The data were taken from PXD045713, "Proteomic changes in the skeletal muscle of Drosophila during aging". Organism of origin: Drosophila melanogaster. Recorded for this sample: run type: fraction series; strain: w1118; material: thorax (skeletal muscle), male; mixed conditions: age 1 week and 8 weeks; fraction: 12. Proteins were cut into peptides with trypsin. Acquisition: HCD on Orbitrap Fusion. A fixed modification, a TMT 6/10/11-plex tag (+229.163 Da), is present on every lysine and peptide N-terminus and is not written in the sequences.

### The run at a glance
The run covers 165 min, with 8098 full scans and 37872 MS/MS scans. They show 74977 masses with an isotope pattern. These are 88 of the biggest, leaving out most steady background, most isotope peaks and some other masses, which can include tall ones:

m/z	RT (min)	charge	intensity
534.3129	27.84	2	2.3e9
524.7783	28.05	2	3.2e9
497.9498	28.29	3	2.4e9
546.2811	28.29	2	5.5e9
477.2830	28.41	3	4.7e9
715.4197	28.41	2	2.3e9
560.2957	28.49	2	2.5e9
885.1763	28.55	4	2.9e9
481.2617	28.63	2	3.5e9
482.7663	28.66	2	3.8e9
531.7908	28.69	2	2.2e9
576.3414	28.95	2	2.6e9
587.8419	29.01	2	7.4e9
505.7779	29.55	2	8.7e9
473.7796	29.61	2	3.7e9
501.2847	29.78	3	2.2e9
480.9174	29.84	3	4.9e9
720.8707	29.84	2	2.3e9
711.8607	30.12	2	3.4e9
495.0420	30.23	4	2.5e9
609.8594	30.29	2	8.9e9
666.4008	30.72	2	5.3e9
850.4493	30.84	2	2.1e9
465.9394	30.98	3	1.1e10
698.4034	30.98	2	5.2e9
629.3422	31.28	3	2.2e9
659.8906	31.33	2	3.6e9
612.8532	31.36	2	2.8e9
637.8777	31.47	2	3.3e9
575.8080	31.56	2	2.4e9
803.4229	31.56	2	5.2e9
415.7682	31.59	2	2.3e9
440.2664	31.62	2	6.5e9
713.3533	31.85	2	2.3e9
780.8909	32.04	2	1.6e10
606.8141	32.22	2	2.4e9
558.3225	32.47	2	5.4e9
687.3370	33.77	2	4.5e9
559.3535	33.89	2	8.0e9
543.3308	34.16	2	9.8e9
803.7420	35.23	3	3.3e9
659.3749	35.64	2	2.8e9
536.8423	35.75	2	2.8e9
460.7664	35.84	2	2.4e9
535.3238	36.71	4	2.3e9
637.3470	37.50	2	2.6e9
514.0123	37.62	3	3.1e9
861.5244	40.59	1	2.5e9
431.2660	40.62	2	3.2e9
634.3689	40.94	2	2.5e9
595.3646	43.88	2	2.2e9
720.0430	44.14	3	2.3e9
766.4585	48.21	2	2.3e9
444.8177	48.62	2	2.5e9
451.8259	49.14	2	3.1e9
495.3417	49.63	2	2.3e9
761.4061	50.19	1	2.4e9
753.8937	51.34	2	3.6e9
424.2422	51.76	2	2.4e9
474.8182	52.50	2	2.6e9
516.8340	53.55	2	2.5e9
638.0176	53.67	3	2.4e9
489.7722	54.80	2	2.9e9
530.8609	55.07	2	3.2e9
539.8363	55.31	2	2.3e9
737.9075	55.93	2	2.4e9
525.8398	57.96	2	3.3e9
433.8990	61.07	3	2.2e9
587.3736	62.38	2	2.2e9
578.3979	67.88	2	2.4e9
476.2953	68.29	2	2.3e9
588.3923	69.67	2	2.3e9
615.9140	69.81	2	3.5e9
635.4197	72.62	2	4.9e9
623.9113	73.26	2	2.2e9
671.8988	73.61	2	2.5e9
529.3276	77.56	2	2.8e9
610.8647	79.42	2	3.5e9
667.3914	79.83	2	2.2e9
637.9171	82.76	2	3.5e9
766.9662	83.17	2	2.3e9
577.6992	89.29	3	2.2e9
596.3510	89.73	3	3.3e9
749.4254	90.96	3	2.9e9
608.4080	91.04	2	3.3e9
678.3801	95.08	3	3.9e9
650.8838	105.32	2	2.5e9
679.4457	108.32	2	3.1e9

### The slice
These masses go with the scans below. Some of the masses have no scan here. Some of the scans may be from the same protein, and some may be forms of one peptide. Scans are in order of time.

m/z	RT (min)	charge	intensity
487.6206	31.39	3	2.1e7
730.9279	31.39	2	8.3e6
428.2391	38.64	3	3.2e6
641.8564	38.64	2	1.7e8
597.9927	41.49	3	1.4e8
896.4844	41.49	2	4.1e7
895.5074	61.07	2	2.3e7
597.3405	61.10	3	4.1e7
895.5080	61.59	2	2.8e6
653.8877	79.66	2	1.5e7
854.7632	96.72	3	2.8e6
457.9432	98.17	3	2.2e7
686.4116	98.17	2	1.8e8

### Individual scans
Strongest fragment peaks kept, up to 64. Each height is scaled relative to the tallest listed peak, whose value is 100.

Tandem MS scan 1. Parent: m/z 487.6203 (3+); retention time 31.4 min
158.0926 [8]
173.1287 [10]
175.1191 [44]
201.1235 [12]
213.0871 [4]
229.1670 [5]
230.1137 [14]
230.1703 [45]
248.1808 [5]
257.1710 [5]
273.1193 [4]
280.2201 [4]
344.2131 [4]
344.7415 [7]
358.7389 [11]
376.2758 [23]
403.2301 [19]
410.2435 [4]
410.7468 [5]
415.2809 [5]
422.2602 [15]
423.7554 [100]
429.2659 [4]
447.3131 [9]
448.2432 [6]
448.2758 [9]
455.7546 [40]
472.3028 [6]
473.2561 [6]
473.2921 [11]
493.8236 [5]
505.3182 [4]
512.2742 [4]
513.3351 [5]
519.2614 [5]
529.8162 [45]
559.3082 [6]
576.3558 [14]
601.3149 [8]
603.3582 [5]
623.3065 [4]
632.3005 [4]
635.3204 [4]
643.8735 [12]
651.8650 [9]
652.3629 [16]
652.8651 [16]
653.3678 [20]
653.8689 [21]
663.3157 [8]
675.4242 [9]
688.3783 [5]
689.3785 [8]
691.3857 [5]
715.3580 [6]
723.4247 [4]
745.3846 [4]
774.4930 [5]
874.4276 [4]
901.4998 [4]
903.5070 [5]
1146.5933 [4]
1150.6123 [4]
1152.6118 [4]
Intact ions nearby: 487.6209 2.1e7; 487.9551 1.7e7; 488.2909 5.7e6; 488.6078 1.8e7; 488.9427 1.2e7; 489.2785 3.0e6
Assignment: KEINDIDR [0.99]
Annotated peaks: 175.1191 y1, 403.2301 y3, 632.3005 y5, 745.3846 y6, 874.4276 y7, 358.7389 b2(2+), 415.2809 b3(2+), 472.3028 b4(2+), 529.8162 b5(2+), 643.8735 b7(2+), 158.0926 y1-17, 273.1193 y2-17, 230.1703 intact tag

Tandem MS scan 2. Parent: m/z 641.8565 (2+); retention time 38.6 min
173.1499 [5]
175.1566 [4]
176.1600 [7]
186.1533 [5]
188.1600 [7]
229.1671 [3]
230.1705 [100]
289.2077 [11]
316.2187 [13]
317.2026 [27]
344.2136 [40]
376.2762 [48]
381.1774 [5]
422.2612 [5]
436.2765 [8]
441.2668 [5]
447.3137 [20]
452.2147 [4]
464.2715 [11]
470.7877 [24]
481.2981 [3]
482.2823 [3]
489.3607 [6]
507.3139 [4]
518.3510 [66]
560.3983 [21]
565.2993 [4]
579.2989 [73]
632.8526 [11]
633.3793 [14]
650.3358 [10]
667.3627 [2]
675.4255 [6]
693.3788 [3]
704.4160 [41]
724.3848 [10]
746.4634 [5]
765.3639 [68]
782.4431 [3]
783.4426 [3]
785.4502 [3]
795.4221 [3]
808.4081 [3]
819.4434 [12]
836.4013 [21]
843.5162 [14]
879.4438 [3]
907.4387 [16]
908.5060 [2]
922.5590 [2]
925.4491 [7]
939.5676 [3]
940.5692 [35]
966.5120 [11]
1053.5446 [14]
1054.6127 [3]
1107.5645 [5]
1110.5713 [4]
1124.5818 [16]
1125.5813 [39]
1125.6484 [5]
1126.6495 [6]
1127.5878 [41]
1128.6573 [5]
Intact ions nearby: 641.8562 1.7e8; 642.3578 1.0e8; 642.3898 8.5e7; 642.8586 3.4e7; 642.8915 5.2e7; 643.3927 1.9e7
Assignment: SFDADAAK [0.99]
Annotated peaks: 376.2762 y1, 447.3137 y2, 518.3510 y3, 633.3793 y4, 704.4160 y5, 819.4434 y6, 966.5120 y7, 317.2026 b1, 464.2715 b2, 579.2989 b3, 650.3358 b4, 765.3639 b5, 836.4013 b6, 907.4387 b7, 289.2077 a1, 436.2765 a2, 808.4081 a6, 879.4438 a7, 632.8526 parent-18(2+), 230.1705 intact tag
Apparently also in the isolation window: NPPADAIK, 2+, precursor 642.39. Ions: 441.2668 b2, 489.3607 y2, 560.3983 y3, 675.4255 y4, 724.3848 b5, 746.4634 y5, 795.4221 b6, 843.5162 y6, 908.5060 b7, 940.5692 y7

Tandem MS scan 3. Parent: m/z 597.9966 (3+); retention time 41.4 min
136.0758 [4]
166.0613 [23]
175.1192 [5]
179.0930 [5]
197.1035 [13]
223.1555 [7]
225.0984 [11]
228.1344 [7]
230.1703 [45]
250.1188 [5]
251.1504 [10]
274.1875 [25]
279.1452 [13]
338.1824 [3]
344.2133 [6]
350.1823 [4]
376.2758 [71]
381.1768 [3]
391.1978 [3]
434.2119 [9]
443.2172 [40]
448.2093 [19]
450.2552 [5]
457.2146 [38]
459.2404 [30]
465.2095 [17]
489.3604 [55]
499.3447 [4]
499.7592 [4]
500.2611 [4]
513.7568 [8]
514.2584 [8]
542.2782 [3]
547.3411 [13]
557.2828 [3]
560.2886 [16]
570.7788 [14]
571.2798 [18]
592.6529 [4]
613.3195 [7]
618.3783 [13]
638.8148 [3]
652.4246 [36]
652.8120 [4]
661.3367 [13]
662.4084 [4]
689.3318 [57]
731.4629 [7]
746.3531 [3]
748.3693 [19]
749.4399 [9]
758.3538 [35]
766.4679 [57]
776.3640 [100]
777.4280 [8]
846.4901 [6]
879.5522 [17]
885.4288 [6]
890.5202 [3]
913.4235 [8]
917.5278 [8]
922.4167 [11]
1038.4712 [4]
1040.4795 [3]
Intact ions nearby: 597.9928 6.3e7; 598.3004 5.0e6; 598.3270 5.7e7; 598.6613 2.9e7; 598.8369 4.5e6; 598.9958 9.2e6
Assignment: NDTESHLNYLK [0.90]
Annotated peaks: 376.2758 y1, 489.3604 y2, 652.4246 y3, 766.4679 y4, 879.5522 y5, 344.2133 b1, 459.2404 b2, 560.2886 b3, 689.3318 b4, 776.3640 b5, 913.4235 b6, 457.2146 b6(2+), 513.7568 b7(2+), 570.7788 b8(2+), 749.4399 y4-17, 542.2782 b3-18, 758.3538 b5-18, 448.2093 b6-18(2+), 661.3367 a4, 748.3693 a5, 885.4288 a6, 197.1035 SH-28 internal, 223.1555 HL-28 internal, 225.0984 SH internal, 228.1344 LN internal, 251.1504 HL internal, 338.1824 SHL internal, 391.1978 LNY internal, 136.0758 imm Y, 230.1703 intact tag, 514.2584 b7(2+) isotope, 571.2798 b8(2+) isotope

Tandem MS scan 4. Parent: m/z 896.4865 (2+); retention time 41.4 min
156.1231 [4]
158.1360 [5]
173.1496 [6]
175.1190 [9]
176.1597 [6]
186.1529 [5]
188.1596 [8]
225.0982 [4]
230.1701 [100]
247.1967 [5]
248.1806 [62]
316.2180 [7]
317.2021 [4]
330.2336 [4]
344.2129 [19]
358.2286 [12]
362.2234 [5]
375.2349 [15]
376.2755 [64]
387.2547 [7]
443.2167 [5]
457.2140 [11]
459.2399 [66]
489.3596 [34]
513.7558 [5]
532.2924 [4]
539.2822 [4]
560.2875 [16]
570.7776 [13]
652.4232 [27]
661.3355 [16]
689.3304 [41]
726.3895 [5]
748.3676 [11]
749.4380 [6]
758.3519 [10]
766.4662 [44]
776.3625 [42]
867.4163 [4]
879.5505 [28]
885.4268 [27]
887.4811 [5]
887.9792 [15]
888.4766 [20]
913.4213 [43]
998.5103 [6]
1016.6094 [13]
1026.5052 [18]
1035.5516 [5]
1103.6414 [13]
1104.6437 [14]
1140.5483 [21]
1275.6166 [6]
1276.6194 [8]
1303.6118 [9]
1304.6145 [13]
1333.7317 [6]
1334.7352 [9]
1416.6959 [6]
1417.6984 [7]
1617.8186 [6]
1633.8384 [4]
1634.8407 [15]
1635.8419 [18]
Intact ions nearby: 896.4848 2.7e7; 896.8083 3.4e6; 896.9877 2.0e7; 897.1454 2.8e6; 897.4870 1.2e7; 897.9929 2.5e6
The same neutral mass as scan 3, in a different charge state and at about the same time. The peaks in common include scan 3's b6(2+), b7(2+), b8(2+), y1, y2, y3, y4 and y5.
Assignment: NDTESHLNYLK [0.99]
Annotated peaks: 376.2755 y1, 489.3596 y2, 652.4232 y3, 766.4662 y4, 879.5505 y5, 1016.6094 y6, 1103.6414 y7, 1333.7317 y9, 344.2129 b1, 459.2399 b2, 560.2875 b3, 689.3304 b4, 776.3625 b5, 913.4213 b6, 457.2140 b6(2+), 1026.5052 b7, 513.7558 b7(2+), 1140.5483 b8, 570.7776 b8(2+), 1303.6118 b9, 1416.6959 b10, 749.4380 y4-17, 758.3519 b5-18, 316.2180 a1, 532.2924 a3, 661.3355 a4, 748.3676 a5, 885.4268 a6, 998.5103 a7, 1275.6166 a9, 887.4811 parent-18(2+), 887.9792 parent-17(2+), 225.0982 SH internal, 230.1701 intact tag, 888.4766 parent-17(2+) isotope, 1104.6437 y7 isotope, 1276.6194 a9 isotope, 1304.6145 b9 isotope, 1334.7352 y9 isotope, 1417.6984 b10 isotope

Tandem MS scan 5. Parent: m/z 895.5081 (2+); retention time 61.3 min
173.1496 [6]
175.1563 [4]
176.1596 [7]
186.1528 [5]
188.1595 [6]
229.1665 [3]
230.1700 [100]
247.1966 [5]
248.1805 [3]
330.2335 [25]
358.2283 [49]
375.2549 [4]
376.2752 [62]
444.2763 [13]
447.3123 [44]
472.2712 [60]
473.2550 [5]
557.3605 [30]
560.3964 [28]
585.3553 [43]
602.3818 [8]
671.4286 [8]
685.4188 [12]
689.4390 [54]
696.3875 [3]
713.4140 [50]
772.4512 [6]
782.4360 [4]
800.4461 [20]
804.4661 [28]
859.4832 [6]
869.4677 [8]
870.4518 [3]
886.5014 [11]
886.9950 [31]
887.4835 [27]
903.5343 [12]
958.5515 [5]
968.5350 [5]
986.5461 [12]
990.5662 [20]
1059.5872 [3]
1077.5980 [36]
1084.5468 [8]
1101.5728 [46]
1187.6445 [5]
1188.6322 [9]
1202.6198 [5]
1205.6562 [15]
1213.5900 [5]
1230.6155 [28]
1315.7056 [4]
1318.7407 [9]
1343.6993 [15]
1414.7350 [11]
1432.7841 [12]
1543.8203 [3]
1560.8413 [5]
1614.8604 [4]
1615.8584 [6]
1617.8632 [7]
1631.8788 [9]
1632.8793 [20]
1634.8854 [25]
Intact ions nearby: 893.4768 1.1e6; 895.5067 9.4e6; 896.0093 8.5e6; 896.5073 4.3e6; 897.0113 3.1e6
Assignment: QNLQSSVDELAK [0.99]
Annotated peaks: 376.2752 y1, 447.3123 y2, 560.3964 y3, 689.4390 y4, 804.4661 y5, 903.5343 y6, 990.5662 y7, 1077.5980 y8, 1205.6562 y9, 1318.7407 y10, 1432.7841 y11, 358.2283 b1, 472.2712 b2, 585.3553 b3, 713.4140 b4, 800.4461 b5, 887.4835 b6, 986.5461 b7, 1101.5728 b8, 1230.6155 b9, 1343.6993 b10, 1414.7350 b11, 671.4286 y4-18, 1059.5872 y8-18, 1187.6445 y9-18, 1188.6322 y9-17, 696.3875 b4-17, 782.4360 b5-18, 869.4677 b6-18, 870.4518 b6-17, 968.5350 b7-18, 1084.5468 b8-17, 1213.5900 b9-17, 330.2335 a1, 444.2763 a2, 557.3605 a3, 685.4188 a4, 772.4512 a5, 859.4832 a6, 958.5515 a7, 1202.6198 a9, 1315.7056 a10, 886.5014 parent-18(2+), 886.9950 parent-17(2+), 230.1700 intact tag

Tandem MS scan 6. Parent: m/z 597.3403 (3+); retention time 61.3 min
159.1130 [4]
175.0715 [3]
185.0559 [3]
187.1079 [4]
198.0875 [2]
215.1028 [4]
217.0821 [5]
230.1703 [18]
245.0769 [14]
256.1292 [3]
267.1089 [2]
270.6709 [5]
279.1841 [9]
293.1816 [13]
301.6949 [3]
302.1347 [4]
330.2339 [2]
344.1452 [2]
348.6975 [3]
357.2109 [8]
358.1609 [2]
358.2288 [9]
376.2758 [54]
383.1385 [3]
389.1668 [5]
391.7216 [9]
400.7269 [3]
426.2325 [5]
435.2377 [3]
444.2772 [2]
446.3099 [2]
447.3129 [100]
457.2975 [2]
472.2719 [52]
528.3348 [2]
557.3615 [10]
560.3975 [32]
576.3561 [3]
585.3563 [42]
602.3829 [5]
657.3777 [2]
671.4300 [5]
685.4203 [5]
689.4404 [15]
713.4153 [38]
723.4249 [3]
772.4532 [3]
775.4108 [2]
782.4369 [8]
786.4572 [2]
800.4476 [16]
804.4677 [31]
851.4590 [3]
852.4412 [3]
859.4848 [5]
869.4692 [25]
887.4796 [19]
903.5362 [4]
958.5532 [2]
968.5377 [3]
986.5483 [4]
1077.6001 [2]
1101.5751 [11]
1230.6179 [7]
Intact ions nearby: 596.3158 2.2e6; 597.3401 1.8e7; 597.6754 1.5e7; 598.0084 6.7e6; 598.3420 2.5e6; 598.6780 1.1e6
Same neutral mass as scan 5, at another charge and at about the same time. Recurring here: scan 5's b9, y1, y2, y3, y4, y5, y6 and y8.
Assignment: QNLQSSVDELAK [0.99]
Annotated peaks: 376.2758 y1, 447.3129 y2, 560.3975 y3, 689.4404 y4, 804.4677 y5, 903.5362 y6, 1077.6001 y8, 358.2288 b1, 472.2719 b2, 585.3563 b3, 713.4153 b4, 800.4476 b5, 887.4796 b6, 986.5483 b7, 1101.5751 b8, 1230.6179 b9, 671.4300 y4-18, 786.4572 y5-18, 782.4369 b5-18, 869.4692 b6-18, 968.5377 b7-18, 330.2339 a1, 444.2772 a2, 557.3615 a3, 685.4203 a4, 772.4532 a5, 859.4848 a6, 958.5532 a7, 159.1130 SV-28 internal, 175.0715 SS internal, 187.1079 SV internal, 215.1028 VD internal, 217.0821 DE-28 internal, 245.0769 DE internal, 302.1347 SVD internal, 344.1452 VDE internal, 358.1609 DEL internal, 389.1668 SSVD internal, 230.1703 intact tag

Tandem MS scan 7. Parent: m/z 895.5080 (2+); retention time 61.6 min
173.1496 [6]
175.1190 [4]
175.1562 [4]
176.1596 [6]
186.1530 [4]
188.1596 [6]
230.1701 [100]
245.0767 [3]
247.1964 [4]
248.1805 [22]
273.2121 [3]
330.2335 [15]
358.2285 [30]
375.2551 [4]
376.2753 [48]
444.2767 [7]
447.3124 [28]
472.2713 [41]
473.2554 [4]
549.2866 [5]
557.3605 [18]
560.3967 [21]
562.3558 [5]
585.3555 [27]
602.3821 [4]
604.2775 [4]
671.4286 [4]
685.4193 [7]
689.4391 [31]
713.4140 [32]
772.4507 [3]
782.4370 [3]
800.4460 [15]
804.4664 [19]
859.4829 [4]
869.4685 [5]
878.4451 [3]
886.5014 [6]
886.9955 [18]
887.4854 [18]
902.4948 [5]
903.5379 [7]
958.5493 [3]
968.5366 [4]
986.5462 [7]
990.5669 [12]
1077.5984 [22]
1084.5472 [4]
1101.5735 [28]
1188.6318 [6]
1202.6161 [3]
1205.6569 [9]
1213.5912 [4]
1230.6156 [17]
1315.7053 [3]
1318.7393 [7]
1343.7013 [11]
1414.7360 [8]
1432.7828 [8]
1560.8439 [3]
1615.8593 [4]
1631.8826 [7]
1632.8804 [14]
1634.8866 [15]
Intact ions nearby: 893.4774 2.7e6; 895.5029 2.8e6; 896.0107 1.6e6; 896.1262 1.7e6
Same precursor as scan 5 and at about the same time. The peaks in common include that scan's y4, y5, y6, y7, y8, y9, y10 and y11.
Assignment: QNLQSSVDELAK [0.99]
Annotated peaks: 376.2753 y1, 447.3124 y2, 560.3967 y3, 689.4391 y4, 804.4664 y5, 903.5379 y6, 990.5669 y7, 1077.5984 y8, 1205.6569 y9, 1318.7393 y10, 1432.7828 y11, 358.2285 b1, 472.2713 b2, 585.3555 b3, 713.4140 b4, 800.4460 b5, 887.4854 b6, 986.5462 b7, 1101.5735 b8, 1230.6156 b9, 1343.7013 b10, 1414.7360 b11, 671.4286 y4-18, 1188.6318 y9-17, 782.4370 b5-18, 869.4685 b6-18, 968.5366 b7-18, 1084.5472 b8-17, 1213.5912 b9-17, 330.2335 a1, 444.2767 a2, 557.3605 a3, 685.4193 a4, 772.4507 a5, 859.4829 a6, 958.5493 a7, 1202.6161 a9, 1315.7053 a10, 886.5014 parent-18(2+), 886.9955 parent-17(2+), 245.0767 DE internal, 230.1701 intact tag

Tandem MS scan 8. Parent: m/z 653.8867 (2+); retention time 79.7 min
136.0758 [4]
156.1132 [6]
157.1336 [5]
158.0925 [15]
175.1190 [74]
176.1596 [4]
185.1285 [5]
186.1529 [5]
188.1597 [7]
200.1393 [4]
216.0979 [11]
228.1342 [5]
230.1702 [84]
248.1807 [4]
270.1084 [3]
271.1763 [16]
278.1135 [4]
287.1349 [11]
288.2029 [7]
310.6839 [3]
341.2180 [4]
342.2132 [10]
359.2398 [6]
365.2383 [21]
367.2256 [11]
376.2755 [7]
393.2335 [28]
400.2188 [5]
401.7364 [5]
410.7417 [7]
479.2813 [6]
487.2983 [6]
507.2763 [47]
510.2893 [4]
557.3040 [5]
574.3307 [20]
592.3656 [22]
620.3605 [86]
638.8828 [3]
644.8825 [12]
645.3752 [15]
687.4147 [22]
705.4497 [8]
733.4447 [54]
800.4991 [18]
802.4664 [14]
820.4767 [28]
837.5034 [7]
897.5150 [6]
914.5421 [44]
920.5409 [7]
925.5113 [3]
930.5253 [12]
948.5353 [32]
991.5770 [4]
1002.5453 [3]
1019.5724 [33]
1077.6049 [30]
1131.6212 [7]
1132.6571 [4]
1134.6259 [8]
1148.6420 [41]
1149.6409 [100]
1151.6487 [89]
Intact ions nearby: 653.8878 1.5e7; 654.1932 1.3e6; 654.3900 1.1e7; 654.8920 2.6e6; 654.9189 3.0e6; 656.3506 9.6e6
Assignment: YNLISQALR [0.99]
Annotated peaks: 175.1190 y1, 288.2029 y2, 359.2398 y3, 487.2983 y4, 574.3307 y5, 687.4147 y6, 800.4991 y7, 914.5421 y8, 393.2335 b1, 507.2763 b2, 620.3605 b3, 733.4447 b4, 820.4767 b5, 948.5353 b6, 1019.5724 b7, 1132.6571 b8, 158.0925 y1-17, 271.1763 y2-17, 342.2132 y3-17, 557.3040 y5-17, 897.5150 y8-17, 802.4664 b5-18, 930.5253 b6-18, 1002.5453 b7-17, 365.2383 a1, 479.2813 a2, 592.3656 a3, 705.4497 a4, 920.5409 a6, 991.5770 a7, 644.8825 parent-18(2+), 645.3752 parent-17(2+), 157.1336 AL-28 internal, 185.1285 AL internal, 200.1393 NL-28 internal, 216.0979 SQ internal, 228.1342 NL internal, 287.1349 SQA internal, 341.2180 NLI internal, 400.2188 ISQA internal, 136.0758 imm Y, 230.1702 intact tag

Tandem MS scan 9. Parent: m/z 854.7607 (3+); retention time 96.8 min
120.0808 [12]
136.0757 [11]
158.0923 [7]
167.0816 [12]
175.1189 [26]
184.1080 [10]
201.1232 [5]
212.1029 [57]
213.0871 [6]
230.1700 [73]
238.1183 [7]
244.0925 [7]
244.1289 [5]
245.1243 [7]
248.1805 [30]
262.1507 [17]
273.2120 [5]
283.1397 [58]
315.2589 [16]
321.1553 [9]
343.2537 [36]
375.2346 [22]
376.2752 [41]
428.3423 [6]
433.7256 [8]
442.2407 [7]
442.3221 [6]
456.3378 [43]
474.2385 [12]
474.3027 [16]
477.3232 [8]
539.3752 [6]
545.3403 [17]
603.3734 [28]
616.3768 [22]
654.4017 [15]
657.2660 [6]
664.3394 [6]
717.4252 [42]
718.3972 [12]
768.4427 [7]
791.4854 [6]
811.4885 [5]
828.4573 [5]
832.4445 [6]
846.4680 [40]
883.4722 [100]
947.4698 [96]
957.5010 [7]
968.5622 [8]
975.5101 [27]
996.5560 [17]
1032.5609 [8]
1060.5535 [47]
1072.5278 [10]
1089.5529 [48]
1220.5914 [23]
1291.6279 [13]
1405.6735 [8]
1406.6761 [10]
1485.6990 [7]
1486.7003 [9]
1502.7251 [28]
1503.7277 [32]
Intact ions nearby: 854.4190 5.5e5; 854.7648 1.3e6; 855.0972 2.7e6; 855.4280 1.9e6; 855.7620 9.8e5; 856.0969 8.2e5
Assignment: LLM(+15.99)DNDIPNAMNEETAAVISR [0.99]
Annotated peaks: 175.1189 y1, 262.1507 y2, 375.2346 y3, 474.3027 y4, 545.3403 y5, 616.3768 y6, 717.4252 y7, 846.4680 y8, 975.5101 y9, 1089.5529 y10, 1220.5914 y11, 1291.6279 y12, 1405.6735 y13, 1502.7251 y14, 343.2537 b1, 456.3378 b2, 603.3734 b3, 718.3972 b4, 832.4445 b5, 947.4698 b6, 1060.5535 b7, 158.0923 y1-17, 245.1243 y2-17, 828.4573 y8-18, 957.5010 y9-18, 1072.5278 y10-17, 1485.6990 y14-17, 539.3752 b3-64, 654.4017 b4-64, 768.4427 b5-64, 883.4722 b6-64, 996.5560 b7-64, 315.2589 a1, 428.3423 a2, 1032.5609 a7, 184.1080 PN-28 internal, 201.1232 IS internal, 212.1029 PN internal, 244.0925 NE internal, 244.1289 TAA internal, 283.1397 PNA internal, 657.2660 PNAMNE internal, 230.1700 intact tag, 1406.6761 y13 isotope, 1486.7003 y14-17 isotope, 1503.7277 y14 isotope

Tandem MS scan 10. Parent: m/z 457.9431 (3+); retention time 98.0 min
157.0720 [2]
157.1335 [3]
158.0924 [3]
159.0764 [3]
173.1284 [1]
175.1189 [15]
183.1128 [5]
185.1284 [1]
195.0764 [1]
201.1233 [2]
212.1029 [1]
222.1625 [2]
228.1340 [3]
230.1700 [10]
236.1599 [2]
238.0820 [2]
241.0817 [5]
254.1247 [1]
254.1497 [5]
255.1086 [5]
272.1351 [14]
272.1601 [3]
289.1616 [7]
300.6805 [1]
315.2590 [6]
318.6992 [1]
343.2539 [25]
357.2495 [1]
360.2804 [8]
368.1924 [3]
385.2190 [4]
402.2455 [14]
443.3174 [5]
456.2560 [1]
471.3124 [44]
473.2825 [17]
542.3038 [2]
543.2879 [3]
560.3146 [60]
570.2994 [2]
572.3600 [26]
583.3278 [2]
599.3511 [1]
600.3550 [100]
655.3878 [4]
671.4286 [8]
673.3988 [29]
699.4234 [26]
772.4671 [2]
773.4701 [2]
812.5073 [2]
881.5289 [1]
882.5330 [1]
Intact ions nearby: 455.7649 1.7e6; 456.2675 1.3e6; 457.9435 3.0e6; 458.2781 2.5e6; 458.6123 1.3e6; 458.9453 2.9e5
Assignment: LQEVLSAINR [0.99]
Annotated peaks: 175.1189 y1, 289.1616 y2, 402.2455 y3, 473.2825 y4, 560.3146 y5, 673.3988 y6, 772.4671 y7, 343.2539 b1, 471.3124 b2, 600.3550 b3, 699.4234 b4, 812.5073 b5, 158.0924 y1-17, 272.1351 y2-17, 385.2190 y3-17, 456.2560 y4-17, 542.3038 y5-18, 543.2879 y5-17, 655.3878 y6-18, 583.3278 b3-17, 881.5289 b6-18, 315.2590 a1, 443.3174 a2, 572.3600 a3, 671.4286 a4, 157.1335 AI-28 internal, 159.0764 SA internal, 173.1284 LS-28 internal, 183.1128 LS-18 internal, 185.1284 AI internal, 201.1233 LS internal, 228.1340 IN internal, 254.1497 LSA-18 internal, 272.1601 LSA internal, 230.1700 intact tag, 882.5330 b6-18 isotope

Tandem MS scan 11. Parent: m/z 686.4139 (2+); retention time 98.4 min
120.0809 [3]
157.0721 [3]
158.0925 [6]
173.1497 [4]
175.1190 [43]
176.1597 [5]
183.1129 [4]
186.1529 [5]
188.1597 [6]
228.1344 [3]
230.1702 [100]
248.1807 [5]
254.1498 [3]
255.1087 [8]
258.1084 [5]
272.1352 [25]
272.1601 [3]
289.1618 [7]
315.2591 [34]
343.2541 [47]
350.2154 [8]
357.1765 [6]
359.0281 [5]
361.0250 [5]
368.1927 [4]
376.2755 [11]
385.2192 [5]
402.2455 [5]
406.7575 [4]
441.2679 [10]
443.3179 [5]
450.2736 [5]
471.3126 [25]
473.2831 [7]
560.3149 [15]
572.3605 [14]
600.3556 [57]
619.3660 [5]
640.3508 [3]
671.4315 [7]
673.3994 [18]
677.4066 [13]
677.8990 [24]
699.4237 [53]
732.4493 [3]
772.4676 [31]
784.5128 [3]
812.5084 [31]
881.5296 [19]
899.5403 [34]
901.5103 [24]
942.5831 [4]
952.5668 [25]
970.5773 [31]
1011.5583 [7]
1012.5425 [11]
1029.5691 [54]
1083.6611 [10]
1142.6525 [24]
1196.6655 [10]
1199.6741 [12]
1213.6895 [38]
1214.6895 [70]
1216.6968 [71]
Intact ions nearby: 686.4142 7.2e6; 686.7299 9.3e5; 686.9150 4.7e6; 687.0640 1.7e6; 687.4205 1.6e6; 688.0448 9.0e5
The same neutral mass as scan 10, at another charge and at about the same time. Shared peaks include that scan's b5, y1, y2, y3, y4, y5, y6 and y7.
Assignment: LQEVLSAINR [0.99]
Annotated peaks: 175.1190 y1, 289.1618 y2, 402.2455 y3, 473.2831 y4, 560.3149 y5, 673.3994 y6, 772.4676 y7, 901.5103 y8, 1029.5691 y9, 343.2541 b1, 471.3126 b2, 600.3556 b3, 699.4237 b4, 812.5084 b5, 899.5403 b6, 970.5773 b7, 1083.6611 b8, 158.0925 y1-17, 272.1352 y2-17, 385.2192 y3-17, 1011.5583 y9-18, 1012.5425 y9-17, 881.5296 b6-18, 952.5668 b7-18, 315.2591 a1, 443.3179 a2, 572.3605 a3, 671.4315 a4, 784.5128 a5, 942.5831 a7, 677.4066 parent-18(2+), 677.8990 parent-17(2+), 228.1344 IN internal, 254.1498 LSA-18 internal, 258.1084 QE internal, 272.1601 LSA internal, 357.1765 QEV internal, 230.1702 intact tag

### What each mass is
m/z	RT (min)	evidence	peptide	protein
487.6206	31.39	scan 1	KEINDIDR	Msp300
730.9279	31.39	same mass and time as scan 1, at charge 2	KEINDIDR	Msp300
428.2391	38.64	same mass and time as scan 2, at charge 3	SFDADAAK	Msp300
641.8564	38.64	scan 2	SFDADAAK	Msp300
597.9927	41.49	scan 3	NDTESHLNYLK	Msp300
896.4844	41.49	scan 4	NDTESHLNYLK	Msp300
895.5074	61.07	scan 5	QNLQSSVDELAK	Msp300
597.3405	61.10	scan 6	QNLQSSVDELAK	Msp300
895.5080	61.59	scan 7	QNLQSSVDELAK	Msp300
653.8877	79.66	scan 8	YNLISQALR	Msp300
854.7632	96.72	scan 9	LLM(+15.99)DNDIPNAMNEETAAVISR	Msp300
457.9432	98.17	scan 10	LQEVLSAINR	Msp300
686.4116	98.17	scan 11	LQEVLSAINR	Msp300

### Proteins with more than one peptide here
- Scans 1, 2, 3, 4, 5, 6, 7, 8, 9, 10 and 11: 7 peptides of Muscle-specific protein 300 kDa (Msp300, M9MRD1). These scans cover residues 1005-1025, 1158-1165, 2119-2128, 2249-2256, 2469-2479, 2669-2677 and 3654-3665 of its 12345 residues.